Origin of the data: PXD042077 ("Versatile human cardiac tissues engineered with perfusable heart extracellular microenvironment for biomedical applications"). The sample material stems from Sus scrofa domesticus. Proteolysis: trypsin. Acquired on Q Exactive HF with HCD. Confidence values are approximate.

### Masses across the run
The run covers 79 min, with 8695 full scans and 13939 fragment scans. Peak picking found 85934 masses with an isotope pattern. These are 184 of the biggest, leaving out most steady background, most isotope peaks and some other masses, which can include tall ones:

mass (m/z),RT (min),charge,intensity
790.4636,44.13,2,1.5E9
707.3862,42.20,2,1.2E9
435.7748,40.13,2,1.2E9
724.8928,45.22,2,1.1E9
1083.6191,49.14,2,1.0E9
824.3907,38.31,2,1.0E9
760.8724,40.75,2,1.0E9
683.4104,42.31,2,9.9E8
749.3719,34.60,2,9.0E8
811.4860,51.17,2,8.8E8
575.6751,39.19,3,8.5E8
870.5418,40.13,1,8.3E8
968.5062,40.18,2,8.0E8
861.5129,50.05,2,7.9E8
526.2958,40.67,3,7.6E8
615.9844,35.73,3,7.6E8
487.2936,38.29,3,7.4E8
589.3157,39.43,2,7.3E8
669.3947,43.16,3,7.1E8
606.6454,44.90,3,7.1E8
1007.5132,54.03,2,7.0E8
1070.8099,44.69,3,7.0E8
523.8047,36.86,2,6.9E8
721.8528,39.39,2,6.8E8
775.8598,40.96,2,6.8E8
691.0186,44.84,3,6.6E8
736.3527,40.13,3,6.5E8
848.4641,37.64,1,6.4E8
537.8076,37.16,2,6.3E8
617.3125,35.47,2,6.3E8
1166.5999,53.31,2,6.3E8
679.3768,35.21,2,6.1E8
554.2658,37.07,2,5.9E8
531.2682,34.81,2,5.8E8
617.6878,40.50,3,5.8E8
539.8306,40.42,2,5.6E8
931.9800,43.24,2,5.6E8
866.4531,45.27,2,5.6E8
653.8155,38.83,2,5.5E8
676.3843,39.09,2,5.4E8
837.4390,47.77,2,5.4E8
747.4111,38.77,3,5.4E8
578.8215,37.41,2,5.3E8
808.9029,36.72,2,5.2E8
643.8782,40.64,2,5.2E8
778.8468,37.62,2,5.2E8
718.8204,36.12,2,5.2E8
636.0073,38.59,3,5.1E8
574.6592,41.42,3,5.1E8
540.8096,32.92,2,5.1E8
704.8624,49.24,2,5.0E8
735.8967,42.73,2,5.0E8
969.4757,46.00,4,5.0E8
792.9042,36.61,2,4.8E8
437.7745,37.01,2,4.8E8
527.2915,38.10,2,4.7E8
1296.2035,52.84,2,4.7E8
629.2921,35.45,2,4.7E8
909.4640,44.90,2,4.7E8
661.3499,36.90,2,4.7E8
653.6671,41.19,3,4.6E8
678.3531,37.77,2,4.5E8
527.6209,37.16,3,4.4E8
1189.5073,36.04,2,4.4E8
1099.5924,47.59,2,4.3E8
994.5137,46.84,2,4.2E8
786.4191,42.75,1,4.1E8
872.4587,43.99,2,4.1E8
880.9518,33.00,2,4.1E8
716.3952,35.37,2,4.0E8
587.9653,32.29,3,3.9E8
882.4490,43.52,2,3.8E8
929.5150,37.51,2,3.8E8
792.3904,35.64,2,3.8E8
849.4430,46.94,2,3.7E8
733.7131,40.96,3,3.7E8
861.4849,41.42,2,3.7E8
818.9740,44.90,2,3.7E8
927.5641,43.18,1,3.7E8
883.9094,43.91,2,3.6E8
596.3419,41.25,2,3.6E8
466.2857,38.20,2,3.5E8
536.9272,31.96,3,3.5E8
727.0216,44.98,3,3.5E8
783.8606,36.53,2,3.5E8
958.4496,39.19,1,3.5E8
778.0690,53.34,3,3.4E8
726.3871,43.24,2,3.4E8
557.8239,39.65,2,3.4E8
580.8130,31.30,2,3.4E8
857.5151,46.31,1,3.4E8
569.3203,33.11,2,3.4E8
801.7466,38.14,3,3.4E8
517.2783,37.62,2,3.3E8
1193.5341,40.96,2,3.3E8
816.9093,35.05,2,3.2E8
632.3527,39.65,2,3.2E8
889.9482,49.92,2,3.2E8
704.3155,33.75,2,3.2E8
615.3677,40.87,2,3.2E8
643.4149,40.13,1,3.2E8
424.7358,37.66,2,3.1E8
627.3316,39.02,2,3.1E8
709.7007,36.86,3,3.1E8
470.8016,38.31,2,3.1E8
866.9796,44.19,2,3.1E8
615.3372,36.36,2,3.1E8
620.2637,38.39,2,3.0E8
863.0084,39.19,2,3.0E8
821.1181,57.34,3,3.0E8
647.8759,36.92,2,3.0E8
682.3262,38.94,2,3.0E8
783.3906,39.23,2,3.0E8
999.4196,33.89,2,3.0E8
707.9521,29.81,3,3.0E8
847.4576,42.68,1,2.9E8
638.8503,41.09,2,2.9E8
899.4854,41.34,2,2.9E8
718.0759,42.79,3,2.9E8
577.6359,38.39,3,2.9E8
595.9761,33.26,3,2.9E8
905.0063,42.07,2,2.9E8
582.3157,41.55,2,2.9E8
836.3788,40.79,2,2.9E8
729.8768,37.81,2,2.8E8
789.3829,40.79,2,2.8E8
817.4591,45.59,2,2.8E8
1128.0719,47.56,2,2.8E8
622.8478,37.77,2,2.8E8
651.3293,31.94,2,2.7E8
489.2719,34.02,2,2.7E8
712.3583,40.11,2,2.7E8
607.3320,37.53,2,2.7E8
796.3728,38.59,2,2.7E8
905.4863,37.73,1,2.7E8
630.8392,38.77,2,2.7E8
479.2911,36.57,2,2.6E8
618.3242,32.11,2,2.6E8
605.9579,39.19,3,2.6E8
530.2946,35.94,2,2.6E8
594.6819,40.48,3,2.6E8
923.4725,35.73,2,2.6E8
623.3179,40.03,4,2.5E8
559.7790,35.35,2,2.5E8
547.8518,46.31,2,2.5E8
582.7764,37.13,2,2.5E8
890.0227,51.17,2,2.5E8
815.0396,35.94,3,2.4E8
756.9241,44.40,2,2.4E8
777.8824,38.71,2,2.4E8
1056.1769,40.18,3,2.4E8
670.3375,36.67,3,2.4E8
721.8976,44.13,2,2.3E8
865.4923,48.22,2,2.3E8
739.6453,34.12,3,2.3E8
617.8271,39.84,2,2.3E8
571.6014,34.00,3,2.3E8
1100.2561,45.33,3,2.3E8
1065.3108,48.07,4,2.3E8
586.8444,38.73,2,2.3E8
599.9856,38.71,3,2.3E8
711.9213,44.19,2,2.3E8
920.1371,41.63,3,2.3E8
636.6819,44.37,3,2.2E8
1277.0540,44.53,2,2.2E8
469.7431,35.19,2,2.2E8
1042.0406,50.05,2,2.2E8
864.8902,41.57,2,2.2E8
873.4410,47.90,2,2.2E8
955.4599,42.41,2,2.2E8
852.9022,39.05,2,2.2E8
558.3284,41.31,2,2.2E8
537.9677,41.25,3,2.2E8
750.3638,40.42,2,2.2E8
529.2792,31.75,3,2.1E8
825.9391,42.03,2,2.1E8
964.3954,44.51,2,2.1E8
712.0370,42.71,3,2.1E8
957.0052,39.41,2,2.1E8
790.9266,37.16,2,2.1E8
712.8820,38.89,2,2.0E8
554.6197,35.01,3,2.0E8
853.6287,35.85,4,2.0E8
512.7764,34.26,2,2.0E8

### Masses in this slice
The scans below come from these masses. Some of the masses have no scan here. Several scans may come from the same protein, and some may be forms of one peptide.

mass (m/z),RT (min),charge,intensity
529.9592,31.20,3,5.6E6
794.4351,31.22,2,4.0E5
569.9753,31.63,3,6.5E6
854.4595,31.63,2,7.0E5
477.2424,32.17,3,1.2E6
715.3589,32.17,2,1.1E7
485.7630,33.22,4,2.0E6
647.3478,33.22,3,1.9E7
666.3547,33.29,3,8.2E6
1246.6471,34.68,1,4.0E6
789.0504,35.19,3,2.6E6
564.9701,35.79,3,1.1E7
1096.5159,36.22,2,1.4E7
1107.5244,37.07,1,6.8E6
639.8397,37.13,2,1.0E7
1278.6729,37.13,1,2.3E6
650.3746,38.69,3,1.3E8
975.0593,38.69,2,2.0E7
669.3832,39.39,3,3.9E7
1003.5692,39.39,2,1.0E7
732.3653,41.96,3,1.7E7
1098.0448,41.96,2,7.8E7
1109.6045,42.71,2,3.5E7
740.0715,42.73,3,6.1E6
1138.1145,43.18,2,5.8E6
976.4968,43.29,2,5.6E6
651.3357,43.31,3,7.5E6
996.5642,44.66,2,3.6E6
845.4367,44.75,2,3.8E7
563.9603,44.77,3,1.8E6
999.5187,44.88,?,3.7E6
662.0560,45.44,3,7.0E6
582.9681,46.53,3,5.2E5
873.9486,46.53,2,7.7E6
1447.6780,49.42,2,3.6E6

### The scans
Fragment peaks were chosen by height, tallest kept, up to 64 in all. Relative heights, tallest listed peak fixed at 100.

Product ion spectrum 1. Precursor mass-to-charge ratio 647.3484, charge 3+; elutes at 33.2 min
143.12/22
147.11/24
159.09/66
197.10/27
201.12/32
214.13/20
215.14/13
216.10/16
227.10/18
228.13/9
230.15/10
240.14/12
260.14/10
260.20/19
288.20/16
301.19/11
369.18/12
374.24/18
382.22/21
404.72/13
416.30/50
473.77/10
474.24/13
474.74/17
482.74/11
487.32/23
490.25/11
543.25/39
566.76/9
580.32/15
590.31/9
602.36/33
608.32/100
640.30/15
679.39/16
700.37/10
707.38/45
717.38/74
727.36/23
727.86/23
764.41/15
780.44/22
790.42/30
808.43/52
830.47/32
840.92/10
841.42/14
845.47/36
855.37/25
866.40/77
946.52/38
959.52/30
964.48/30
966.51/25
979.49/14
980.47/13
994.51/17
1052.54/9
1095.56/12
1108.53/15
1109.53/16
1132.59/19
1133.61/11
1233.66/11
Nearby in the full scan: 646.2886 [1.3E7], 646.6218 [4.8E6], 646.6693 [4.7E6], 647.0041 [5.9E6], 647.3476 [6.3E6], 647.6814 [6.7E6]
Marked peaks: y1 (147.11); y2 (260.20); y3 (374.24); y4 (487.32); y6 (717.38); y7 (845.47); y8 (946.52); y8++ (473.77); y9 (1132.59); y10 (1233.66); b2 (214.13); b4 (382.22); b5++ (240.14); b6 (608.32); b7 (707.38); b8 (808.43); b8++ (404.72); b9 (994.51); b10 (1095.56); b13++ (727.36); b15++ (840.92); b2-NH3 (197.10); b6-H2O (590.31); b8-H2O (790.42); a6 (580.32); a7 (679.39); a8 (780.44); internal-VT (201.12); internal-PE (227.10); internal-IN (228.13); internal-TK (230.15); Imm-W (159.09); b13++ M+1 (727.86); b15++ M+1 (841.42)
First choice: GRPAPEVTWTKDDINLK, 99%

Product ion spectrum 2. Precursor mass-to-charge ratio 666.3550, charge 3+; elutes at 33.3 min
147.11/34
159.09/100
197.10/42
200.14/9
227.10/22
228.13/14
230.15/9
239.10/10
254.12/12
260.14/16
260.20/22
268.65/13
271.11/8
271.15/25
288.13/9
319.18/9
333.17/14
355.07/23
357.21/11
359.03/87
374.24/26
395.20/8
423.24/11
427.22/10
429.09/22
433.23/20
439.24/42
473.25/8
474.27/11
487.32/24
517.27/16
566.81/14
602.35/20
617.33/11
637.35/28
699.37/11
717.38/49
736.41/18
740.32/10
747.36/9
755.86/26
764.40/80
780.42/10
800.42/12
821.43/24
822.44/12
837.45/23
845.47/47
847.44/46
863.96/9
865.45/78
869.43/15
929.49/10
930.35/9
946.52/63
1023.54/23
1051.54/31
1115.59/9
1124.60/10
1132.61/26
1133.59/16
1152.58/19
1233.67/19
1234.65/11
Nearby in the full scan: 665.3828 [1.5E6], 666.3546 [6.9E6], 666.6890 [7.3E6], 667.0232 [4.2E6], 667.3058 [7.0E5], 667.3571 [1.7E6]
Against scan 1, the neutral mass is about 57.02 Da heavier. Recurring here: scan 1's y1, y2, y3, y4, y6, y7, y8 and y9. Moved by the same mass, divided by the ion's charge: that scan's b2 to 271.15, b4 to 439.24, b5++ to 268.65, b7 to 764.40, b8 to 865.45.
Marked peaks: y1 (147.11); y2 (260.20); y3 (374.24); y4 (487.32); y5 (602.35); y6 (717.38); y7 (845.47); y7++ (423.24); y8 (946.52); y9 (1132.61); y9++ (566.81); y10++ (617.33); y15++ (863.96); b2 (271.15); b4 (439.24); b5++ (268.65); b6++ (333.17); b7 (764.40); b8 (865.45); b8++ (433.23); b9 (1051.54); b10 (1152.58); b13++ (755.86); b15++ (869.43); y3-NH3 (357.21); y6-H2O (699.37); y8-NH3 (929.49); b2-NH3 (254.12); b5-NH3++ (260.14); b8-H2O (847.44); b9-H2O++ (517.27); b13-NH3++ (747.36); a7 (736.41); a8 (837.45); a9 (1023.54); a10 (1124.60); internal-IN-CO (200.14); internal-PE (227.10); internal-IN (228.13); internal-TK (230.15); internal-TW (288.13); internal-PAPE (395.20); internal-PEVT (427.22); Imm-W (159.09)
First choice: [+57.0215]-GRPAPEVTWTKDDINLK, 70%

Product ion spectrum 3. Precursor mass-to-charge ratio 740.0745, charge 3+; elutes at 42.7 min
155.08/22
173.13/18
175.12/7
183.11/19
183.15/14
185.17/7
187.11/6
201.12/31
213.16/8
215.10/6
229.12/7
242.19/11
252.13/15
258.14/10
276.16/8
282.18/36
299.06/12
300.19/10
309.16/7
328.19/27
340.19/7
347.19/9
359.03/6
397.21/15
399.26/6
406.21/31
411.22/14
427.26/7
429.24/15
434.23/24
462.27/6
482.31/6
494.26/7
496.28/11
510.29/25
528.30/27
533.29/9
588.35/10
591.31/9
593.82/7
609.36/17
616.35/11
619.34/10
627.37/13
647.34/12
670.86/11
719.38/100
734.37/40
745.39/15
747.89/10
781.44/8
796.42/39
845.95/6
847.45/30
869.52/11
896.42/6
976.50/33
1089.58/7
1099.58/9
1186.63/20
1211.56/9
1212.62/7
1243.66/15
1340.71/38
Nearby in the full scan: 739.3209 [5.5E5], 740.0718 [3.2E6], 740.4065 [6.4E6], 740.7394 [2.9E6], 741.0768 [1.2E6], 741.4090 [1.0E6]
Marked peaks: y2 (276.16); y3 (347.19); y4 (434.23); y5 (533.29); y6 (647.34); y7 (734.37); y8 (847.45); y9 (976.50); y10 (1089.58); y11 (1186.63); y11++ (593.82); y12 (1243.66); y13 (1340.71); y13++ (670.86); y14++ (719.38); y15++ (747.89); y16++ (796.42); y17++ (845.95); b2 (201.12); b3 (300.19); b5 (528.30); b6 (627.37); b8 (781.44); y2-H2O (258.14); b2-H2O (183.11); b3-H2O (282.18); b5-H2O (510.29); b6-H2O (609.36); a2 (173.13); internal-PG (155.08); internal-VL-CO (185.17); internal-VS (187.11); internal-VL (213.16); internal-DV (215.10); internal-LD (229.12); internal-PGP (252.13); internal-GPPG (309.16); internal-VLD (328.19); internal-PIE (340.19); internal-GPIE (397.21); internal-PGPPG (406.21); internal-VLDV (427.26); internal-TVLD (429.24); internal-PPGPI (462.27); internal-PGPIE (494.26); internal-PPGPIE (591.31)
First choice: VTVLDVPGPPGPIEISNVSAEK, 99%

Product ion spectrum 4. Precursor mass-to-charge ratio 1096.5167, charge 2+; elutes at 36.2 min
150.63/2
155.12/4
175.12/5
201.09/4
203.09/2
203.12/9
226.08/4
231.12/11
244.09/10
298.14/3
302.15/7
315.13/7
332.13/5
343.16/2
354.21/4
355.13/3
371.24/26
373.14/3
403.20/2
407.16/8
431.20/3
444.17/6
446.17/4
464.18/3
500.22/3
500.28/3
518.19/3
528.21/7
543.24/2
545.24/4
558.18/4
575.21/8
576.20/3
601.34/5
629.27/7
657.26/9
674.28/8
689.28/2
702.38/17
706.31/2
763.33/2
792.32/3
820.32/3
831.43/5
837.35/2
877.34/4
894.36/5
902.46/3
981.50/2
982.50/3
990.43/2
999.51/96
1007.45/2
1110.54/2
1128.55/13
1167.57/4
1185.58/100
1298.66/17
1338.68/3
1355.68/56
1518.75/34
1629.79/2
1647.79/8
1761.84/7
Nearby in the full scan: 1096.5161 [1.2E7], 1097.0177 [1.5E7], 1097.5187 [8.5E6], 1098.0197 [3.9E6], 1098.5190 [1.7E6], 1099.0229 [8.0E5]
Marked peaks: y1 (175.12); y3 (371.24); y4 (500.28); y5 (601.34); y6 (702.38); y7 (831.43); y8 (902.46); y9 (999.51); y10 (1128.55); y11 (1185.58); y12 (1298.66); y13 (1355.68); y14 (1518.75); y15 (1647.79); y16 (1761.84); b2 (231.12); b3 (302.15); b4 (431.20); b5 (545.24); b6 (674.28); b7 (837.35); b8 (894.36); b9 (1007.45); y3-NH3 (354.21); y9-H2O (981.50); y10-H2O (1110.54); y11-H2O (1167.57); b5-NH3 (528.21); b6-NH3 (657.26); b7-NH3 (820.32); b8-NH3 (877.34); a2 (203.12); a4 (403.20); internal-AE (201.09); internal-MA (203.09); internal-EN-H2O (226.08); internal-EN (244.09); internal-EPA (298.14); internal-AEN (315.13); internal-MAE (332.13); internal-ENE-H2O (355.13); internal-ENE (373.14); internal-NEY (407.16); internal-AENE (444.17); internal-MAEN (446.17); internal-NEYG (464.18); y9-H2O M+1 (982.50)
First choice: VMAENEYGIGEPAETTEPVR, 99%

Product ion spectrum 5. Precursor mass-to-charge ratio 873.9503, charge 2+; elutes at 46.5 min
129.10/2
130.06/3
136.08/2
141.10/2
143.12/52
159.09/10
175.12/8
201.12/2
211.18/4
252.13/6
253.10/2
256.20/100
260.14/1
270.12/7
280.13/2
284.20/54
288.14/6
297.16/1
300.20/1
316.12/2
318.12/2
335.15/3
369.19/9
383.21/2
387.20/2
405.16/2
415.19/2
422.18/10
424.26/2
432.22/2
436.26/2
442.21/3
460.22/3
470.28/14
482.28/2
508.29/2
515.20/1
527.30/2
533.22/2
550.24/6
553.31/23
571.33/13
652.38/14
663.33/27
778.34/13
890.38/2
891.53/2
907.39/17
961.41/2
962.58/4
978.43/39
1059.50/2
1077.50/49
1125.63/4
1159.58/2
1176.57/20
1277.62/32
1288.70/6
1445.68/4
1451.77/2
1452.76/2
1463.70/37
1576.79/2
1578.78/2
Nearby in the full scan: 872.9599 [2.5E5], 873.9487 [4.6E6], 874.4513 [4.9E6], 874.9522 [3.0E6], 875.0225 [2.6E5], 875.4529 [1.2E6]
Marked peaks: y1 (175.12); y2 (335.15); y3 (422.18); y4 (550.24); y5 (663.33); y7 (907.39); y8 (978.43); y9 (1077.50); y10 (1176.57); y11 (1277.62); y12 (1463.70); y13 (1576.79); b2 (284.20); b3 (470.28); b4 (571.33); y2-NH3 (318.12); y3-NH3 (405.16); y4-NH3 (533.22); y8-NH3 (961.41); y9-H2O (1059.50); y12-H2O (1445.68); b4-H2O (553.31); b5-H2O (652.38); a1 (143.12); a2 (256.20); internal-TV (201.12); internal-WT-CO (260.14); internal-WT-H2O (270.12); internal-WT (288.14); internal-AED (316.12); internal-WTV-H2O (369.19); internal-WTV (387.20); internal-VAED (415.19); Imm-W (159.09)
First choice: [+57.0215]-LLWTVVAEDIQSC[+57.0215]R, 85%

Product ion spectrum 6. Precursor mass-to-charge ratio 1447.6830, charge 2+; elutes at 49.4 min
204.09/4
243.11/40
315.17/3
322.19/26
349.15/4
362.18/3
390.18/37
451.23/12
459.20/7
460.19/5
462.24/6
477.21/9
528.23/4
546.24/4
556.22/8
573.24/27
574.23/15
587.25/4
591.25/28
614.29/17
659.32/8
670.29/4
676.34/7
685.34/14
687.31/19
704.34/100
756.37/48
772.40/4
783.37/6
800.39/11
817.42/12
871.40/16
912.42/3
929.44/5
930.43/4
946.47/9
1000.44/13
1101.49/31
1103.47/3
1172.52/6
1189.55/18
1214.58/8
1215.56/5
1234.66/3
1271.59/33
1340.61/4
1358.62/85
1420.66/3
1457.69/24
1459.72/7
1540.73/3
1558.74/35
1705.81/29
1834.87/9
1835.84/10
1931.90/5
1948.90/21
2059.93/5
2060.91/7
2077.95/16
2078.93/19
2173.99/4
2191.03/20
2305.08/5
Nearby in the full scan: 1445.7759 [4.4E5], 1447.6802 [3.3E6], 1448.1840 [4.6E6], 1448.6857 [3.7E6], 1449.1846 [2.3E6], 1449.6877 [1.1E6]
Marked peaks: y2 (322.19); y3 (451.23); y4 (614.29); y5 (685.34); y6 (756.37); y7 (871.40); y8 (1000.44); y9 (1101.49); y11 (1271.59); y12 (1358.62); y13 (1457.69); y14 (1558.74); y15 (1705.81); y16 (1834.87); y17 (1948.90); y18 (2077.95); y19 (2191.03); b2 (243.11); b3 (390.18); b4 (477.21); b5 (591.25); b6 (704.34); b7 (817.42); b8 (946.47); b10 (1189.55); y12-H2O (1340.61); y14-H2O (1540.73); y18-H2O (2059.93); y18-NH3 (2060.91); y19-NH3 (2173.99); b4-H2O (459.20); b5-H2O (573.24); b6-NH3 (687.31); b7-NH3 (800.39); b8-NH3 (929.44); b10-NH3 (1172.52); a3 (362.18); a6 (676.34); internal-SNI (315.17); internal-NFS (349.15); internal-FSNI (462.24)
First choice: [+57.0215]-ANFSNILENEFTVSGLTEDAAYEFR, 70%

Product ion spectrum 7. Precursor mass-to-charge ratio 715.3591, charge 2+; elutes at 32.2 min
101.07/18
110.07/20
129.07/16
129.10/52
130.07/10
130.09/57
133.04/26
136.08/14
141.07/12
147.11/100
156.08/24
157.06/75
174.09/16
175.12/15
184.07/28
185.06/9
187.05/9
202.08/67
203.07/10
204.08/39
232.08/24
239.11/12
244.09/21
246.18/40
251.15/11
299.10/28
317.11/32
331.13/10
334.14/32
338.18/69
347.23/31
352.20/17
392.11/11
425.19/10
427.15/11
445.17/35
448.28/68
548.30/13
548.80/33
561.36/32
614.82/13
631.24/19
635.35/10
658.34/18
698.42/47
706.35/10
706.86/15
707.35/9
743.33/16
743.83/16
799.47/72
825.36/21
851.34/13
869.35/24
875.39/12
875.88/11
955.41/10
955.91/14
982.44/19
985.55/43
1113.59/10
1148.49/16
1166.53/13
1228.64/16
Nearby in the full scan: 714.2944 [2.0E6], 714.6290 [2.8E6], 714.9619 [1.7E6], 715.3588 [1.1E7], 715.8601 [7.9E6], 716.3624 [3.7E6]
Marked peaks: y1 (147.11); y2 (246.18); y3 (347.23); y4 (448.28); y5 (561.36); y6 (698.42); y7 (799.47); y8 (985.55); y10 (1228.64); y10++ (614.82); y11++ (658.34); b2 (202.08); b3 (317.11); b4 (445.17); b5 (631.24); b7 (869.35); b8 (982.44); y1-H2O (129.10); y1-NH3 (130.09); y9-H2O++ (548.30); y9-NH3++ (548.80); b2-H2O (184.07); b3-H2O (299.10); b4-H2O (427.15); b7-H2O (851.34); b10-H2O (1166.53); a2 (174.09); p-H2O++ (706.35); internal-SD-H2O (185.06); internal-SD (203.07); internal-TH (239.11); internal-DQ (244.09); internal-HI (251.15); internal-SDQ (331.13); internal-THI (352.20); internal-WTH (425.19); Imm-Q (101.07); Imm-H (110.07); p-H2O++ M+1 (706.86)
First choice: [+57.0215]-GSDQWTHITTVK, 90%

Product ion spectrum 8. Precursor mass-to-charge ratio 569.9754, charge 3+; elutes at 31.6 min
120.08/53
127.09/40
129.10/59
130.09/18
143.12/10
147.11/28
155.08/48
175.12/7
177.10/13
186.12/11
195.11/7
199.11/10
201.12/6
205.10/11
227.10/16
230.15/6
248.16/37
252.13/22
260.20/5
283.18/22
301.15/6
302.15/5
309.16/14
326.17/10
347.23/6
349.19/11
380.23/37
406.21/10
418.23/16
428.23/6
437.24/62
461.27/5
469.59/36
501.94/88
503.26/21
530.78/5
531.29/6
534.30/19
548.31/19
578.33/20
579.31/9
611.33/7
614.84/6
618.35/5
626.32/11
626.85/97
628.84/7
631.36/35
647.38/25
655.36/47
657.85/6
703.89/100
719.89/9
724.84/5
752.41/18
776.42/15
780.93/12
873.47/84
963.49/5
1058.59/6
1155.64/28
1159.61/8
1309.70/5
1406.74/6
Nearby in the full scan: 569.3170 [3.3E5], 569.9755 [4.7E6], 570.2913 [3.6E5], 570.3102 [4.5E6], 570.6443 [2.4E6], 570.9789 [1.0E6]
Marked peaks: y1 (147.11); y2 (248.16); y3 (347.23); y4 (461.27); y5 (548.31); y6 (647.38); y7 (776.42); y8 (873.47); y8++ (437.24); y10 (1058.59); y11 (1155.64); y11++ (578.33); y12++ (626.85); y13 (1309.70); y13++ (655.36); y14++ (703.89); y14+++ (469.59); y15++ (752.41); y15+++ (501.94); y16++ (780.93); b2 (205.10); b3 (302.15); b9++ (418.23); y1-H2O (129.10); y1-NH3 (130.09); y2-H2O (230.15); y5-NH3 (531.29); y8-H2O++ (428.23); a2 (177.10); internal-GP-CO (127.09); internal-GP (155.08); internal-GK (186.12); internal-PP (195.11); internal-PE-CO (199.11); internal-VT (201.12); internal-PE (227.10); internal-GPP (252.13); internal-PGK (283.18); internal-VSN (301.15); internal-GPPG (309.16); internal-PEV (326.17); internal-PPGP (349.19); internal-PPGK (380.23); internal-PGPPG (406.21); internal-PPGPPG (503.26); internal-PGPPGK (534.30); internal-PEVSNV (626.32); Imm-F (120.08)
First choice: FGPPGPPGKPEVSNVTK, 99%

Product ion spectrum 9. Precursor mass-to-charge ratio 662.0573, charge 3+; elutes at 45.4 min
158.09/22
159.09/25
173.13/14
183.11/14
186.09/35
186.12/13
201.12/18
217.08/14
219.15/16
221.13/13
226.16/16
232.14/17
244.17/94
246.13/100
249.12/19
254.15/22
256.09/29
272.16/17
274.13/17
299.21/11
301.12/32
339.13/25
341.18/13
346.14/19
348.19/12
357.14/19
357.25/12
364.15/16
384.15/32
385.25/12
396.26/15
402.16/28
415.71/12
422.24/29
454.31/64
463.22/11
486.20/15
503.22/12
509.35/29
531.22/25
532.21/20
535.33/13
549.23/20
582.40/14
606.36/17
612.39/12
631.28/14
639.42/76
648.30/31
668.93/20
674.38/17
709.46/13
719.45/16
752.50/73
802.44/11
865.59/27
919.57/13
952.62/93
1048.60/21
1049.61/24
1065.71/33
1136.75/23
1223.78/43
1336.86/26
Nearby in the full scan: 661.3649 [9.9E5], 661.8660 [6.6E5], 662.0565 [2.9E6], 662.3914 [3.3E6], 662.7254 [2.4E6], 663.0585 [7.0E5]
Marked peaks: y2 (244.17); y3 (357.25); y4 (454.31); y5 (582.40); y6 (639.42); y7 (752.50); y8 (865.59); y9 (952.62); y10 (1065.71); y11 (1136.75); y12 (1223.78); y12++ (612.39); y13 (1336.86); y13++ (668.93); b2 (186.09); b3 (301.12); b4 (402.16); b5 (549.23); b6 (648.30); y2-H2O (226.16); y14-H2O++ (709.46); b4-H2O (384.15); b5-H2O (531.22); a2 (158.09); internal-LS-CO (173.13); internal-LS-H2O (183.11); internal-GK (186.12); internal-LS (201.12); internal-DT (217.08); internal-TF-CO (221.13); internal-TF (249.12); internal-LSA-H2O (254.15); internal-LSA (272.16); internal-LGK (299.21); internal-DTF-H2O (346.14); internal-TFV (348.19); internal-DTF (364.15); internal-LSAI (385.25); internal-LGKP (396.26); internal-DTFV (463.22)
First choice: [+57.0215]-AGDTFVLSAISILGKPLPK, 70%

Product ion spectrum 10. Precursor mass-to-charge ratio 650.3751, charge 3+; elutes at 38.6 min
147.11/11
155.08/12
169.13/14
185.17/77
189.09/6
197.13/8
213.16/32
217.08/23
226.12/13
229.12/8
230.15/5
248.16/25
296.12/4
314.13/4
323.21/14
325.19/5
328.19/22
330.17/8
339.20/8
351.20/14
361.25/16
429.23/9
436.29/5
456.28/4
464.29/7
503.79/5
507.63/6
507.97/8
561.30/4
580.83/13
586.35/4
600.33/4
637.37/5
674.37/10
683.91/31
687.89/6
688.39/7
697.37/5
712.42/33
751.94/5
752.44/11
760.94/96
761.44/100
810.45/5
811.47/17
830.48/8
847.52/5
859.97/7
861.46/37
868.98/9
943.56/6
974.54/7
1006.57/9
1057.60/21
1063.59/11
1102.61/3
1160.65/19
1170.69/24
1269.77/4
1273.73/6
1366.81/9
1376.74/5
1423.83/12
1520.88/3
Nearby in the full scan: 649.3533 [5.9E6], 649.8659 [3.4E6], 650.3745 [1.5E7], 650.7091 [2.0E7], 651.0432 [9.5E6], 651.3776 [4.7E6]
Marked peaks: y1 (147.11); y2 (248.16); y3 (361.25); y6 (674.37); y7 (830.48); y8 (943.56); y9 (1057.60); y10 (1170.69); y12 (1366.81); y12++ (683.91); y13 (1423.83); y13++ (712.42); y14 (1520.88); y14++ (760.94); y15++ (811.47); y16++ (868.98); b2 (213.16); b3 (328.19); b4 (429.23); y2-H2O (230.15); y14-H2O++ (751.94); y14-NH3++ (752.44); y16-H2O++ (859.97); b11-NH3 (1102.61); a2 (185.17); internal-PG (155.08); internal-PV-CO (169.13); internal-DT-CO (189.09); internal-PV (197.13); internal-DT (217.08); internal-LD (229.12); internal-DTP-H2O (296.12); internal-DTP (314.13); internal-LDT (330.17); internal-PGPV (351.20); internal-PGPVL (464.29); y14++ M+1 (761.44)
First choice: VLDTPGPVLNLRPTDITK, 99%

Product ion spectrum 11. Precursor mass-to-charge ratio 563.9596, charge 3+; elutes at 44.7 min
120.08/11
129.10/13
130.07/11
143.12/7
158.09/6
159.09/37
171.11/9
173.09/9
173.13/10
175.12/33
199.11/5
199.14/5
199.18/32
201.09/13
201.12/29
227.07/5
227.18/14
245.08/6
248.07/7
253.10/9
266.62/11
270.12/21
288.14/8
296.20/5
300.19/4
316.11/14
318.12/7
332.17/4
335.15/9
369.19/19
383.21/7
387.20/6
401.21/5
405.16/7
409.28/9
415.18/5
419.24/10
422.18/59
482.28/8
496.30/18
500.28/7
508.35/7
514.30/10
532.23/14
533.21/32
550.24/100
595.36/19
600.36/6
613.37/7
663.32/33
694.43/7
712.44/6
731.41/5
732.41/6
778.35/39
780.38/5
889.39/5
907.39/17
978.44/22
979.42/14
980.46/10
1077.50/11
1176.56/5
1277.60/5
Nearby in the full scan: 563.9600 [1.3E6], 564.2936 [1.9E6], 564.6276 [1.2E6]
Compared with scan 5, this peptide measures about 57.03 Da lighter. Shared peaks include that scan's y2, y3, y4, y5, y7, y8, y9 and y10. Shifted by that mass: scan 5's b2 to 227.18, b4 to 514.30.
Marked peaks: y1 (175.12); y2 (335.15); y3 (422.18); y4 (550.24); y5 (663.32); y5++ (332.17); y6 (778.35); y7 (907.39); y8 (978.44); y9 (1077.50); y10 (1176.56); b2 (227.18); b4 (514.30); b5 (613.37); b6 (712.44); y1-NH3 (158.09); y2-NH3 (318.12); y3-NH3 (405.16); y4-H2O (532.23); y4-NH3 (533.21); y4-H2O++ (266.62); y7-H2O (889.39); y13-NH3++ (780.38); b4-H2O (496.30); b5-H2O (595.36); b6-H2O (694.43); a2 (199.18); internal-VA-CO (143.12); internal-VA (171.11); internal-AE-CO (173.09); internal-TV-CO (173.13); internal-VV (199.14); internal-AE (201.09); internal-TV (201.12); internal-ED-H2O (227.07); internal-ED (245.08); internal-SC[+57.0215] (248.07); internal-WT-H2O (270.12); internal-WT (288.14); internal-TVV (300.19); internal-AED (316.11); internal-WTV-H2O (369.19); internal-WTV (387.20); internal-VAED (415.18); internal-LWTV (500.28); Imm-W (159.09)
First choice: LLWTVVAEDIQSC[+57.0215]R, 99%

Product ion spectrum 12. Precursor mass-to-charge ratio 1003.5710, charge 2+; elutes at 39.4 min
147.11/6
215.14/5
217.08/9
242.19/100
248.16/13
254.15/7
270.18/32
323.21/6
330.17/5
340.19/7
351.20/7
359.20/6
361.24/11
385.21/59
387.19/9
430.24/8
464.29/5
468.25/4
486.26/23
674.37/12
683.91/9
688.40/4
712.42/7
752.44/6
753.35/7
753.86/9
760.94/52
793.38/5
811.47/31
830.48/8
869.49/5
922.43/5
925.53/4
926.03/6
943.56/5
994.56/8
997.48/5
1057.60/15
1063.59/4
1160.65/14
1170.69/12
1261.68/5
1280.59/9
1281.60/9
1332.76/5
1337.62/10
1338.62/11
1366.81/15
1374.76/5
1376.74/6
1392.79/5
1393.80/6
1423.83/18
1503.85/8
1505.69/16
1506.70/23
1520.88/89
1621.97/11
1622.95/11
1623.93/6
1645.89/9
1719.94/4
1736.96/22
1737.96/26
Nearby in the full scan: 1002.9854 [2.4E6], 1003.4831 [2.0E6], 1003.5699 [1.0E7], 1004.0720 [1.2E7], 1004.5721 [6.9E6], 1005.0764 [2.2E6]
Compared with scan 10, this peptide measures about 57.02 Da heavier. Shared peaks include that scan's y10, y12, y12++, y13, y13++, y14, y14++ and y15++. Moved by the same mass: that scan's b2 to 270.18, b3 to 385.21, b4 to 486.26.
Marked peaks: y1 (147.11); y2 (248.16); y3 (361.24); y6 (674.37); y7 (830.48); y8 (943.56); y9 (1057.60); y10 (1170.69); y12 (1366.81); y12++ (683.91); y13 (1423.83); y13++ (712.42); y14 (1520.88); y14++ (760.94); y15++ (811.47); y16 (1736.96); y17++ (925.53); b2 (270.18); b3 (385.21); b4 (486.26); b12 (1332.76); b15 (1645.89); y14-NH3 (1503.85); y14-NH3++ (752.44); y16-NH3 (1719.94); b4-H2O (468.25); a2 (242.19); p-H2O++ (994.56); internal-IT (215.14); internal-DT (217.08); internal-GPV (254.15); internal-LDT (330.17); internal-PGPV (351.20); internal-PGPVL (464.29); y17++ M+1 (926.03); y16 M+1 (1737.96)
First choice: [+57.0215]-VLDTPGPVLNLRPTDITK, 70%

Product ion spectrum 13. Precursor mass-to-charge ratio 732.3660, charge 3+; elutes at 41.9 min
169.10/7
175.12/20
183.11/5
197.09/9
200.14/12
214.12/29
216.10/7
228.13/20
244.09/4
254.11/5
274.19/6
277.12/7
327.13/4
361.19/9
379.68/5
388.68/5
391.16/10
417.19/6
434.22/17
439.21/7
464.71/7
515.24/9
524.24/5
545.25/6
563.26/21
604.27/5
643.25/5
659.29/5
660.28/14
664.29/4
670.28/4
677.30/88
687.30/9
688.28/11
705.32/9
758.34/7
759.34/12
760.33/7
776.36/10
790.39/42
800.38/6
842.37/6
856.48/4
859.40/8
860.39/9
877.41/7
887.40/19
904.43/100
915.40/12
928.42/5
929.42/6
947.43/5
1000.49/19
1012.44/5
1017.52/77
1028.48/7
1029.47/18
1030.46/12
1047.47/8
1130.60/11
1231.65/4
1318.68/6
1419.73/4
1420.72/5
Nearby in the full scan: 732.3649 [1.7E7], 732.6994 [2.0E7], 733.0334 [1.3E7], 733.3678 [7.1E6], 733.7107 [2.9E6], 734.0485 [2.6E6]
Marked peaks: y1 (175.12); y2 (274.19); y3 (434.22); y4 (563.26); y5 (677.30); y6 (790.39); y7 (904.43); y8 (1017.52); y9 (1130.60); y10 (1231.65); y11 (1318.68); y12 (1419.73); b2 (214.12); b3 (361.19); b5 (604.27); b6 (705.32); b7 (776.36); b8 (877.41); y3-NH3 (417.19); y4-H2O (545.25); y5-H2O (659.29); y5-NH3 (660.28); y7-NH3 (887.40); y8-NH3 (1000.49); b2-NH3 (197.09); b7-H2O (758.34); b7-NH3 (759.34); b8-H2O (859.40); b8-NH3 (860.39); b10-H2O (1047.47); internal-LN-CO (200.14); internal-NT (216.10); internal-LN (228.13); internal-EN (244.09); internal-FE (277.12); internal-NFE (391.16)
First choice: VNFENTATSTILNINEC[+57.0215]VR, 99%

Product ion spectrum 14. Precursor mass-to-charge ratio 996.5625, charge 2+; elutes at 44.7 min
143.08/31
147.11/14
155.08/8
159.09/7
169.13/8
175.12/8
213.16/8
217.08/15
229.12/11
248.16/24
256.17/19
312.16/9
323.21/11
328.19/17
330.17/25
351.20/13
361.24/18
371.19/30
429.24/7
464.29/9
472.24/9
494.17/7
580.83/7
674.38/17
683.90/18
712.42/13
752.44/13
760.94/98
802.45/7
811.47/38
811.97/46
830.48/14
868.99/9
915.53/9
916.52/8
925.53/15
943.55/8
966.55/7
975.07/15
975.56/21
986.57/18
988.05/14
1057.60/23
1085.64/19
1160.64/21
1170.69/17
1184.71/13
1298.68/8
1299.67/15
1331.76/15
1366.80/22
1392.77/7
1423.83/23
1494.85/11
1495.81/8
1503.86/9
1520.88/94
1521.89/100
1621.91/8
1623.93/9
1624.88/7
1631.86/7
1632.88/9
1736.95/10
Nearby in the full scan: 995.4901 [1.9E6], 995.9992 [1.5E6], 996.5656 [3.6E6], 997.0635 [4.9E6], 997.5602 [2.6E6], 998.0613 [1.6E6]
Relative to scan 10, this peptide measures about 43.01 Da heavier. Shared peaks include that scan's y10, y12, y12++, y13, y13++, y14, y14++ and y15++. Moved by the same mass: that scan's b2 to 256.17, b3 to 371.19, b4 to 472.24.
Marked peaks: y1 (147.11); y2 (248.16); y3 (361.24); y6 (674.38); y7 (830.48); y8 (943.55); y9 (1057.60); y10 (1170.69); y12 (1366.80); y12++ (683.90); y13 (1423.83); y13++ (712.42); y14 (1520.88); y14++ (760.94); y15 (1621.91); y15++ (811.47); y16 (1736.95); y17++ (925.53); b1 (143.08); b2 (256.17); b3 (371.19); b4 (472.24); b15 (1631.86); y14-NH3 (1503.86); y14-NH3++ (752.44); y17-H2O++ (916.52); p-NH3++ (988.05); internal-PG (155.08); internal-VL (213.16); internal-DT (217.08); internal-LD (229.12); internal-LDT-H2O (312.16); internal-LDT (330.17); internal-PGPV (351.20); internal-PGPVL (464.29); y15++ M+1 (811.97); y14 M+1 (1521.89)
First choice: [+43.0058]-VLDTPGPVLNLRPTDITK, 90%

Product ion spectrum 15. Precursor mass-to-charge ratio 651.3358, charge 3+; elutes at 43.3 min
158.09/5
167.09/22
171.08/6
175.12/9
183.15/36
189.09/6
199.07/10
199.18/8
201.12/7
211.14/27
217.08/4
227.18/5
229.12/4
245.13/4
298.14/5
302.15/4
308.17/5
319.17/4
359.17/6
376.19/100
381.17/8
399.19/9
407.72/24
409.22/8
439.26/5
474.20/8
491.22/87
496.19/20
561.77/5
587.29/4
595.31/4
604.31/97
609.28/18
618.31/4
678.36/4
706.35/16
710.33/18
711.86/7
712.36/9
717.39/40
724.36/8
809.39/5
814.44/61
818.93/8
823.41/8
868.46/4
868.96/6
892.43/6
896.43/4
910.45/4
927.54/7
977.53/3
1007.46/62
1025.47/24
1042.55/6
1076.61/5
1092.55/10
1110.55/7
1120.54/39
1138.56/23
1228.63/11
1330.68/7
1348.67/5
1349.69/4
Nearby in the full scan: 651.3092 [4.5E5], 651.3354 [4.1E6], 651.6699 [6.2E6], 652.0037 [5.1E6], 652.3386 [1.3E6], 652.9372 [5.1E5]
Marked peaks: y1 (175.12); y3 (319.17); y4 (376.19); y5 (491.22); y6 (604.31); y7 (717.39); y8 (814.44); y8++ (407.72); y10 (1042.55); y11 (1228.63); y12++ (711.86); y14++ (818.93); y15++ (868.46); b2 (217.08); b6 (724.36); b7 (910.45); b8 (1025.47); b9 (1138.56); b10++ (618.31); y1-NH3 (158.09); y2-NH3 (245.13); y3-NH3 (302.15); y4-NH3 (359.17); y5-NH3 (474.20); b2-H2O (199.07); b3-H2O (298.14); b4-H2O (399.19); b6-H2O (706.35); b7-H2O (892.43); b8-H2O (1007.46); b9-H2O (1120.54); b11-H2O (1330.68); a2 (189.09); a9 (1110.55); internal-LP-CO (183.15); internal-LI-CO (199.18); internal-VT (201.12); internal-LP (211.14); internal-LI (227.18); internal-DL (229.12); internal-LH[+57.0215] (308.17); internal-TLH[+57.0215] (409.22); internal-H[+57.0215]WD (496.19); internal-LH[+57.0215]WD (609.28); y12++ M+1 (712.36); y15++ M+1 (868.96)
First choice: ESVTLH[+57.0215]WDLPLIDGGSR, 90%

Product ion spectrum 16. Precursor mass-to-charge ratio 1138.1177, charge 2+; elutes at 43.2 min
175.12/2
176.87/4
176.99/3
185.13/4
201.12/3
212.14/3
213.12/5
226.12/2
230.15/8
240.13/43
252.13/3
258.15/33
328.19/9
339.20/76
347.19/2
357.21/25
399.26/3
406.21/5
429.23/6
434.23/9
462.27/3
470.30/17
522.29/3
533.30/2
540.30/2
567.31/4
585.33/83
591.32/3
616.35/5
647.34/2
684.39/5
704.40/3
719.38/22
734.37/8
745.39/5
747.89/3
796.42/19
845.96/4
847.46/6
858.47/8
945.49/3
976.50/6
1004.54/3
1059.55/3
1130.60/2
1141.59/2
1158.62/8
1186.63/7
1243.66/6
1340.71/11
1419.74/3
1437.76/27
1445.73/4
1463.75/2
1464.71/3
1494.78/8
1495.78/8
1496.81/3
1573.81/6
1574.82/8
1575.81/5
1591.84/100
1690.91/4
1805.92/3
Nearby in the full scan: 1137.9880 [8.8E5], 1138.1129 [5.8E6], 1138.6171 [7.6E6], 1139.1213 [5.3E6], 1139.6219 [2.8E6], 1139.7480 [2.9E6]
Against scan 3, the neutral mass is about 57.02 Da heavier. The peaks in common include that scan's y8, y9, y12, y13, y14++, y15++, y16++ and y17++. Moved by the same mass: scan 3's b2 to 258.15, b3 to 357.21, b5 to 585.33, b6 to 684.39.
Marked peaks: y3 (347.19); y4 (434.23); y5 (533.30); y7 (734.37); y8 (847.46); y9 (976.50); y12 (1243.66); y13 (1340.71); y14 (1437.76); y14++ (719.38); y15 (1494.78); y15++ (747.89); y16 (1591.84); y16++ (796.42); y17 (1690.91); y17++ (845.96); y18 (1805.92); b2 (258.15); b3 (357.21); b4 (470.30); b5 (585.33); b6 (684.39); y14-H2O (1419.74); y16-H2O (1573.81); b2-H2O (240.13); b3-H2O (339.20); b5-H2O (567.31); a2 (230.15); internal-TV (201.12); internal-PGP (252.13); internal-VLD (328.19); internal-PGPPG (406.21); internal-TVLD (429.23); internal-PPGPI (462.27); internal-PIEIS (540.30); internal-PPGPIE (591.32); y15 M+1 (1495.78); y16-H2O M+1 (1574.82)
First choice: [+57.0215]-VTVLDVPGPPGPIEISNVSAEK, 70%

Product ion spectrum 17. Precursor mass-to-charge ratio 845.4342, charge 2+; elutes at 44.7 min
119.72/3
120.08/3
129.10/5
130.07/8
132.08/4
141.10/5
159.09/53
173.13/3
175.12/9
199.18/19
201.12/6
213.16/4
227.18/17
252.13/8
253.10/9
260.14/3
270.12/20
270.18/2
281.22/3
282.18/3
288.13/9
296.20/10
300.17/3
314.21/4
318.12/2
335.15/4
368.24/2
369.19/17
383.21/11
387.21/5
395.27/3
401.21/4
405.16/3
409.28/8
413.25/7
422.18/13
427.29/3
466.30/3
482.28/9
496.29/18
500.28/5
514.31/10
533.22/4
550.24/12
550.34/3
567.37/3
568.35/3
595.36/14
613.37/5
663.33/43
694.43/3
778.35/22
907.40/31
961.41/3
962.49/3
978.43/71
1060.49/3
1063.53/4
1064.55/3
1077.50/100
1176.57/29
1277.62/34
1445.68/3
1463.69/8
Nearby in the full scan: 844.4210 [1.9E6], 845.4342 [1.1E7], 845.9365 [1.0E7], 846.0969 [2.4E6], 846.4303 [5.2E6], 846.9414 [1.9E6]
Same neutral mass as scan 11, at another charge and at about the same time. Shared peaks include that scan's y3, y4, y5, y6, y7, y8, y9 and y10.
Marked peaks: y1 (175.12); y2 (335.15); y3 (422.18); y4 (550.24); y5 (663.33); y6 (778.35); y7 (907.40); y8 (978.43); y9 (1077.50); y10 (1176.57); y11 (1277.62); y12 (1463.69); b2 (227.18); b3 (413.25); b4 (514.31); b5 (613.37); y2-NH3 (318.12); y3-NH3 (405.16); y4-NH3 (533.22); y8-NH3 (961.41); y12-H2O (1445.68); b4-H2O (496.29); b5-H2O (595.36); b6-H2O (694.43); a2 (199.18); internal-TV-CO (173.13); internal-TV (201.12); internal-WT-CO (260.14); internal-WT-H2O (270.12); internal-VVA (270.18); internal-WT (288.13); internal-WTV-H2O (369.19); internal-WTV (387.21); internal-LWTV (500.28); Imm-W (159.09)
First choice: LLWTVVAEDIQSC[+57.0215]R, 99%

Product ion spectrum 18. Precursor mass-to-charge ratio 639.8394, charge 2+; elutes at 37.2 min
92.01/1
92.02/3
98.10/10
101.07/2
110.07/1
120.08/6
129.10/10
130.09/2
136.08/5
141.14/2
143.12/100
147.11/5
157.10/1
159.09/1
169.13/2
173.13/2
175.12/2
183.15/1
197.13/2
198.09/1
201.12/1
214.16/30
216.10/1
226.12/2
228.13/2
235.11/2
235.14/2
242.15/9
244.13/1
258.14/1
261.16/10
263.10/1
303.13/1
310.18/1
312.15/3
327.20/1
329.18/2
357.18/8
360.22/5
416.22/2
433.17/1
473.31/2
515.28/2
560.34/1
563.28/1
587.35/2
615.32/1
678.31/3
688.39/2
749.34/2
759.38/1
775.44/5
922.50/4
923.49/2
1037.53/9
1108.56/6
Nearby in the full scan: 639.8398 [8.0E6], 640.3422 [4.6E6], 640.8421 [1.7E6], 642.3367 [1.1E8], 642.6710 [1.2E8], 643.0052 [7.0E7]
Marked peaks: y1 (147.11); y2 (261.16); y3 (360.22); y4 (473.31); y5 (587.35); y6 (688.39); y7 (775.44); y8 (922.50); y9 (1037.53); y10 (1108.56); b2 (242.15); b3 (357.18); y1-H2O (129.10); y1-NH3 (130.09); y2-NH3 (244.13); a1 (143.12); a2 (214.16); a3 (329.18); internal-TN-H2O (198.09); internal-TN (216.10); internal-NL (228.13); internal-FS (235.11); internal-DF (263.10); internal-STN (303.13); internal-NLV (327.20); internal-STNL (416.22); Imm-F (120.08)
First choice: [+57.0215]-IADFSTNLVNK, 90%

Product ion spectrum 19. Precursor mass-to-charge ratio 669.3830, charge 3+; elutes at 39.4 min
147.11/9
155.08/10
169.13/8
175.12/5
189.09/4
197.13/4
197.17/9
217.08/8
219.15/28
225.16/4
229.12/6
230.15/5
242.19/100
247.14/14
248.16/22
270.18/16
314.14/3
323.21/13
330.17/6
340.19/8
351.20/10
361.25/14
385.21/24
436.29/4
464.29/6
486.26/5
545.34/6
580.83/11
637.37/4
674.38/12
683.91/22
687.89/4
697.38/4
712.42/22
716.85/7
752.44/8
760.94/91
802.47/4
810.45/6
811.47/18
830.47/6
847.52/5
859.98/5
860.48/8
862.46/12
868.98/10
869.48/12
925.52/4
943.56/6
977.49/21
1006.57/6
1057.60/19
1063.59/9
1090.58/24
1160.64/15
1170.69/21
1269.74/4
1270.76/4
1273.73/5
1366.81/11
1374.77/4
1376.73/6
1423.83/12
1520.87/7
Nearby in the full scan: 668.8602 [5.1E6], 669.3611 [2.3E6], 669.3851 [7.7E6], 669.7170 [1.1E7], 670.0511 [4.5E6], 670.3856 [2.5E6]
Against scan 10, this peptide measures about 57.02 Da heavier. Recurring here: scan 10's y12, y12++, y13, y13++, y14, y14++, y15++ and y16++. Shifted by that mass: scan 10's b2 to 270.18, b3 to 385.21, b4 to 486.26.
Marked peaks: y1 (147.11); y2 (248.16); y3 (361.25); y6 (674.38); y7 (830.47); y8 (943.56); y9 (1057.60); y10 (1170.69); y12 (1366.81); y12++ (683.91); y13 (1423.83); y13++ (712.42); y14 (1520.87); y14++ (760.94); y15++ (811.47); y16++ (868.98); y17++ (925.52); b2 (270.18); b3 (385.21); b4 (486.26); b10 (1063.59); y2-H2O (230.15); y14-NH3++ (752.44); y15-H2O++ (802.47); y16-H2O++ (859.98); a2 (242.19); internal-PG (155.08); internal-PV-CO (169.13); internal-DT-CO (189.09); internal-PV (197.13); internal-DT (217.08); internal-LD (229.12); internal-DTP (314.14); internal-LDT (330.17); internal-PGPV (351.20); internal-PGPVL (464.29); y16-H2O++ M+1 (860.48); y16++ M+1 (869.48)
First choice: [+57.0215]-VLDTPGPVLNLRPTDITK, 85%

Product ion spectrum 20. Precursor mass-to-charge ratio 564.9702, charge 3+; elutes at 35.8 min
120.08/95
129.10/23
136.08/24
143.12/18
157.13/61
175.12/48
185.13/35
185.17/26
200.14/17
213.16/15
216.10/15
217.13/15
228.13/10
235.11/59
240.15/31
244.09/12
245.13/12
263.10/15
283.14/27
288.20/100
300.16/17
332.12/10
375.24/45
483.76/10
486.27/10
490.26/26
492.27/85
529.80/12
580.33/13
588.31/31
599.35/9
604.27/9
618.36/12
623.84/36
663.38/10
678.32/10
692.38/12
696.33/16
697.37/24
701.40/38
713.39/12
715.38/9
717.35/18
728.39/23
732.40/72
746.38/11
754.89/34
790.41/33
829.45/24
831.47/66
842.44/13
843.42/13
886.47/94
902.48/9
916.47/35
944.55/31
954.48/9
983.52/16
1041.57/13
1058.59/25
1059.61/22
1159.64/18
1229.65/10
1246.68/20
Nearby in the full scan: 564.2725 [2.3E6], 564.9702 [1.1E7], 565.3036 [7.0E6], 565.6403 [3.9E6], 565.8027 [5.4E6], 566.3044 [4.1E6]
Marked peaks: y1 (175.12); y2 (288.20); y3 (375.24); y4 (490.26); y5 (618.36); y6 (732.40); y7 (831.47); y8 (944.55); y9 (1058.59); y9++ (529.80); y10 (1159.64); y10++ (580.33); y11 (1246.68); y11++ (623.84); y12++ (697.37); y13++ (754.89); y14++ (790.41); b2 (185.13); b3 (300.16); y6-NH3 (715.38); y9-NH3 (1041.57); y11-NH3 (1229.65); y13-NH3++ (746.38); a2 (157.13); internal-LV-CO (185.17); internal-NL-CO (200.14); internal-LV (213.16); internal-TN (216.10); internal-NL (228.13); internal-FS (235.11); internal-DF (263.10); Imm-F (120.08)
First choice: IADFSTNLVNKDSLR, 99%
Probable co-eluting peptide: FPGQLNADLR/2 at m/z 565.80, with b2 (245.13); y5 (588.31); y6 (701.40); y7 (829.45); y8 (886.47)

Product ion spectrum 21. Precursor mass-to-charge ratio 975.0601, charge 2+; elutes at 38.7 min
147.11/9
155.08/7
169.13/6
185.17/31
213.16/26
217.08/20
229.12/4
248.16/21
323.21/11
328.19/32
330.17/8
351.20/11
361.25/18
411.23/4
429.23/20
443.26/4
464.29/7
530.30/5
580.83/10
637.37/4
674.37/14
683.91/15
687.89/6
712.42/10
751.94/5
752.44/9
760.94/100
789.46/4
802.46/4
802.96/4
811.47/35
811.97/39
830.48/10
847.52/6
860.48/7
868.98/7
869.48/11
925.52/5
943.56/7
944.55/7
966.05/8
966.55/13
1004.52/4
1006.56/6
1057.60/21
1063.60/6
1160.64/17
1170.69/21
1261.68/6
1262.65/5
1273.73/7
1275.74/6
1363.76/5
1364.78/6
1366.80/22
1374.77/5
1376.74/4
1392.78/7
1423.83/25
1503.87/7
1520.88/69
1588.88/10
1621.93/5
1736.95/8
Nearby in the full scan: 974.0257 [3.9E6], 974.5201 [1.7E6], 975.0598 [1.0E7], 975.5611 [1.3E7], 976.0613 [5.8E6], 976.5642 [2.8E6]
Same neutral mass as scan 10, at another charge and at about the same time. Shared peaks include that scan's y12, y12++, y13, y13++, y14, y14++, y15++ and y16++.
Marked peaks: y1 (147.11); y2 (248.16); y3 (361.25); y6 (674.37); y7 (830.48); y8 (943.56); y9 (1057.60); y10 (1170.69); y12 (1366.80); y12++ (683.91); y13 (1423.83); y13++ (712.42); y14 (1520.88); y14++ (760.94); y15 (1621.93); y15++ (811.47); y16 (1736.95); y16++ (868.98); y17++ (925.52); b2 (213.16); b3 (328.19); b4 (429.23); b10 (1006.56); b12 (1275.74); b15 (1588.88); y14-NH3 (1503.87); y14-H2O++ (751.94); y15-H2O++ (802.46); y15-NH3++ (802.96); y16-NH3++ (860.48); b4-H2O (411.23); a2 (185.17); p-H2O++ (966.05); internal-PG (155.08); internal-DT (217.08); internal-LD (229.12); internal-LDT (330.17); internal-PGPV (351.20); internal-PGPVL (464.29); y15++ M+1 (811.97); y16++ M+1 (869.48); p-H2O++ M+1 (966.55)
First choice: VLDTPGPVLNLRPTDITK, 99%

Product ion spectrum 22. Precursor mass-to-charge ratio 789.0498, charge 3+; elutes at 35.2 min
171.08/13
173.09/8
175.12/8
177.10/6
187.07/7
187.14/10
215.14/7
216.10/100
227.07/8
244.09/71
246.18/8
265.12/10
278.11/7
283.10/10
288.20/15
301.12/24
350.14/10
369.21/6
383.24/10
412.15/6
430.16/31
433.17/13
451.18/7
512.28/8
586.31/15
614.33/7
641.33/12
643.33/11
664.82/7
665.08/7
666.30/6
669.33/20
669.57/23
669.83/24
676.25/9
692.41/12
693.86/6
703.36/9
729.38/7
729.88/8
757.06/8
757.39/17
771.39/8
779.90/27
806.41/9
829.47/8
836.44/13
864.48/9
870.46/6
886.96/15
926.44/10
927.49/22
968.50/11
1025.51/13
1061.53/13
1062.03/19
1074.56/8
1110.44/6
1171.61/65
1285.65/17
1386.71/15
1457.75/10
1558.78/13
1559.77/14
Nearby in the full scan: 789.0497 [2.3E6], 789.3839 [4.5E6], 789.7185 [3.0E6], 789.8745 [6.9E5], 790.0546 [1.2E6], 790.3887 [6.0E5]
Marked peaks: y2 (246.18); y3 (383.24); y4 (512.28); y5 (641.33); y7 (870.46); y8 (927.49); y9 (1074.56); y10 (1171.61); y10++ (586.31); y11 (1285.65); y11++ (643.33); y12 (1386.71); y12++ (693.86); y13 (1457.75); y13++ (729.38); y14 (1558.78); y14++ (779.90); y15++ (836.44); y16++ (886.96); y17++ (968.50); y19++ (1061.53); b2 (244.09); b3 (301.12); b4 (430.16); y14-NH3++ (771.39); b3-H2O (283.10); b4-H2O (412.15); b6-H2O (676.25); a2 (216.10); internal-TA (173.09); internal-GE (187.07); internal-TI-CO (187.14); internal-TI (215.14); internal-YT (265.12); internal-GEY (350.14); internal-GEYT (451.18); y13++ M+1 (729.88); y19++ M+1 (1062.03)
First choice: [+57.0215]-DAGEYTITATNPFGTKEEHVK, 70%

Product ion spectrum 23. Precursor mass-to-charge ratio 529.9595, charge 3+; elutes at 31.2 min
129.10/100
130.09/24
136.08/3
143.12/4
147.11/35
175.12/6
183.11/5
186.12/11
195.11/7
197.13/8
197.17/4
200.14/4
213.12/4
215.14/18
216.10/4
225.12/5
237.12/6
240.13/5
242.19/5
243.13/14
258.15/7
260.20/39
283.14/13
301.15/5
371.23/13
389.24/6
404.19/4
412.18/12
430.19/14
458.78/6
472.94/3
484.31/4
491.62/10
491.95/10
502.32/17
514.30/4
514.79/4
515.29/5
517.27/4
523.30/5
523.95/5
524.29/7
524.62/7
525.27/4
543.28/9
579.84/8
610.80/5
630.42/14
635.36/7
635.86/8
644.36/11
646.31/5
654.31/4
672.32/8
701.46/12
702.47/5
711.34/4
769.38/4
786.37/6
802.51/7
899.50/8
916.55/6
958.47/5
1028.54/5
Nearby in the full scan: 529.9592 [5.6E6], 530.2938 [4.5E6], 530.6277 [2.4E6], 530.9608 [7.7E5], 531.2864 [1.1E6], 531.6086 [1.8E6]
Marked peaks: y1 (147.11); y2 (260.20); y3 (389.24); y4 (502.32); y5 (630.42); y6 (701.46); y7 (802.51); y8 (916.55); y8++ (458.78); y9++ (523.30); y10++ (579.84); y11++ (644.36); y13+++ (491.62); b3 (301.15); b4 (430.19); b5 (543.28); b6 (672.32); b7 (786.37); b9 (958.47); y1-H2O (129.10); y1-NH3 (130.09); y2-H2O (242.19); y3-H2O (371.23); y4-H2O (484.31); y9-H2O++ (514.30); y9-NH3++ (514.79); y11-H2O++ (635.36); y11-NH3++ (635.86); b3-H2O (283.14); b4-H2O (412.18); b5-H2O (525.27); b6-H2O (654.31); p-H2O+++ (523.95); p-NH3+++ (524.29); internal-GK (186.12); internal-AK (200.14); internal-EL-CO (215.14); internal-NT (216.10); internal-EL-H2O (225.12); internal-KE-H2O (240.13); internal-EL (243.13); internal-KE (258.15); y13+++ M+1 (491.95)
First choice: DGKELENTAKLEIK, 99%

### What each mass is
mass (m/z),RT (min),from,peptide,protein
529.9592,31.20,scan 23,DGKELENTAKLEIK,Titin (A0A8D0P1X1)
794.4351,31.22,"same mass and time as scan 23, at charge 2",DGKELENTAKLEIK,Titin (A0A8D0P1X1)
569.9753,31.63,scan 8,FGPPGPPGKPEVSNVTK,Titin (A0A8D0P1X1)
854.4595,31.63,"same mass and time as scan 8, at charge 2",FGPPGPPGKPEVSNVTK,Titin (A0A8D0P1X1)
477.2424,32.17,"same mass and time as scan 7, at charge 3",[+57.0215]-GSDQWTHITTVK,Titin (A0A8D0P1X1)
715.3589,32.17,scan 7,[+57.0215]-GSDQWTHITTVK,Titin (A0A8D0P1X1)
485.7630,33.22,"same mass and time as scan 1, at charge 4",GRPAPEVTWTKDDINLK,Titin (A0A8D0P1X1)
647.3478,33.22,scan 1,GRPAPEVTWTKDDINLK,Titin (A0A8D0P1X1)
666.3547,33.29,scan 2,[+57.0215]-GRPAPEVTWTKDDINLK (uncertain),"Titin (A0A8D0P1X1), if the peptide is right"
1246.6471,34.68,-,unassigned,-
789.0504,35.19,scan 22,[+57.0215]-DAGEYTITATNPFGTKEEHVK (uncertain),"Titin (A0A8D0P1X1), if the peptide is right"
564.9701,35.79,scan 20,IADFSTNLVNKDSLR,Titin (A0A8D0P1X1)
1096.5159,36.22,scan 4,VMAENEYGIGEPAETTEPVR,Titin (A0A8D0P1X1)
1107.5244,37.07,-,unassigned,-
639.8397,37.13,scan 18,[+57.0215]-IADFSTNLVNK,Titin (A0A8D0P1X1)
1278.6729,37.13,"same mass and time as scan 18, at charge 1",[+57.0215]-IADFSTNLVNK,Titin (A0A8D0P1X1)
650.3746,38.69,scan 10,VLDTPGPVLNLRPTDITK,Titin (A0A8D0P1X1)
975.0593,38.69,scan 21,VLDTPGPVLNLRPTDITK,Titin (A0A8D0P1X1)
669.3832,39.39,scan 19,[+57.0215]-VLDTPGPVLNLRPTDITK,Titin (A0A8D0P1X1)
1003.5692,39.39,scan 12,[+57.0215]-VLDTPGPVLNLRPTDITK (uncertain),"Titin (A0A8D0P1X1), if the peptide is right"
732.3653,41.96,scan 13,VNFENTATSTILNINEC[+57.0215]VR,Titin (A0A8D0P1X1)
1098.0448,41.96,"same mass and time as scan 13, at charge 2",VNFENTATSTILNINEC[+57.0215]VR,Titin (A0A8D0P1X1)
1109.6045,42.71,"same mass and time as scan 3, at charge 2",VTVLDVPGPPGPIEISNVSAEK,Titin (A0A8D0P1X1)
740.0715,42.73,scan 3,VTVLDVPGPPGPIEISNVSAEK,Titin (A0A8D0P1X1)
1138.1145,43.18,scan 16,[+57.0215]-VTVLDVPGPPGPIEISNVSAEK (uncertain),"Titin (A0A8D0P1X1), if the peptide is right"
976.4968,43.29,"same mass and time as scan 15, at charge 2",ESVTLH[+57.0215]WDLPLIDGGSR,Titin (A0A8D0P1X1)
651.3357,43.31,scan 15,ESVTLH[+57.0215]WDLPLIDGGSR,Titin (A0A8D0P1X1)
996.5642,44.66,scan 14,[+43.0058]-VLDTPGPVLNLRPTDITK,Titin (A0A8D0P1X1)
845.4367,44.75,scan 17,LLWTVVAEDIQSC[+57.0215]R,Titin (A0A8D0P1X1)
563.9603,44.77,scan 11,LLWTVVAEDIQSC[+57.0215]R,Titin (A0A8D0P1X1)
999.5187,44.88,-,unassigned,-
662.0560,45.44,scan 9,[+57.0215]-AGDTFVLSAISILGKPLPK (uncertain),"Titin (A0A8D0P1X1), if the peptide is right"
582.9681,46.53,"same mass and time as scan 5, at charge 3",[+57.0215]-LLWTVVAEDIQSC[+57.0215]R,Titin (A0A8D0P1X1)
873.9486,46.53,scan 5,[+57.0215]-LLWTVVAEDIQSC[+57.0215]R,Titin (A0A8D0P1X1)
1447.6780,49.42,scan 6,[+57.0215]-ANFSNILENEFTVSGLTEDAAYEFR (uncertain),"Titin (A0A8D0P1X1), if the peptide is right"

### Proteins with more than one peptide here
- Scans 1, 3, 4, 5, 7, 8, 10, 11, 13, 14, 15, 17, 18, 19, 20, 21 and 23: 12 peptides of Titin (A0A8D0P1X1). These scans cover residues 14075-14096, 14125-14138, 14177-14193, 14410-14426, 14472-14506, 14549-14568, 14615-14626, 14720-14738 and 15106-15134 of its 27034 residues. Scans 2, 6, 9, 12, 16 and 22 may belong here too.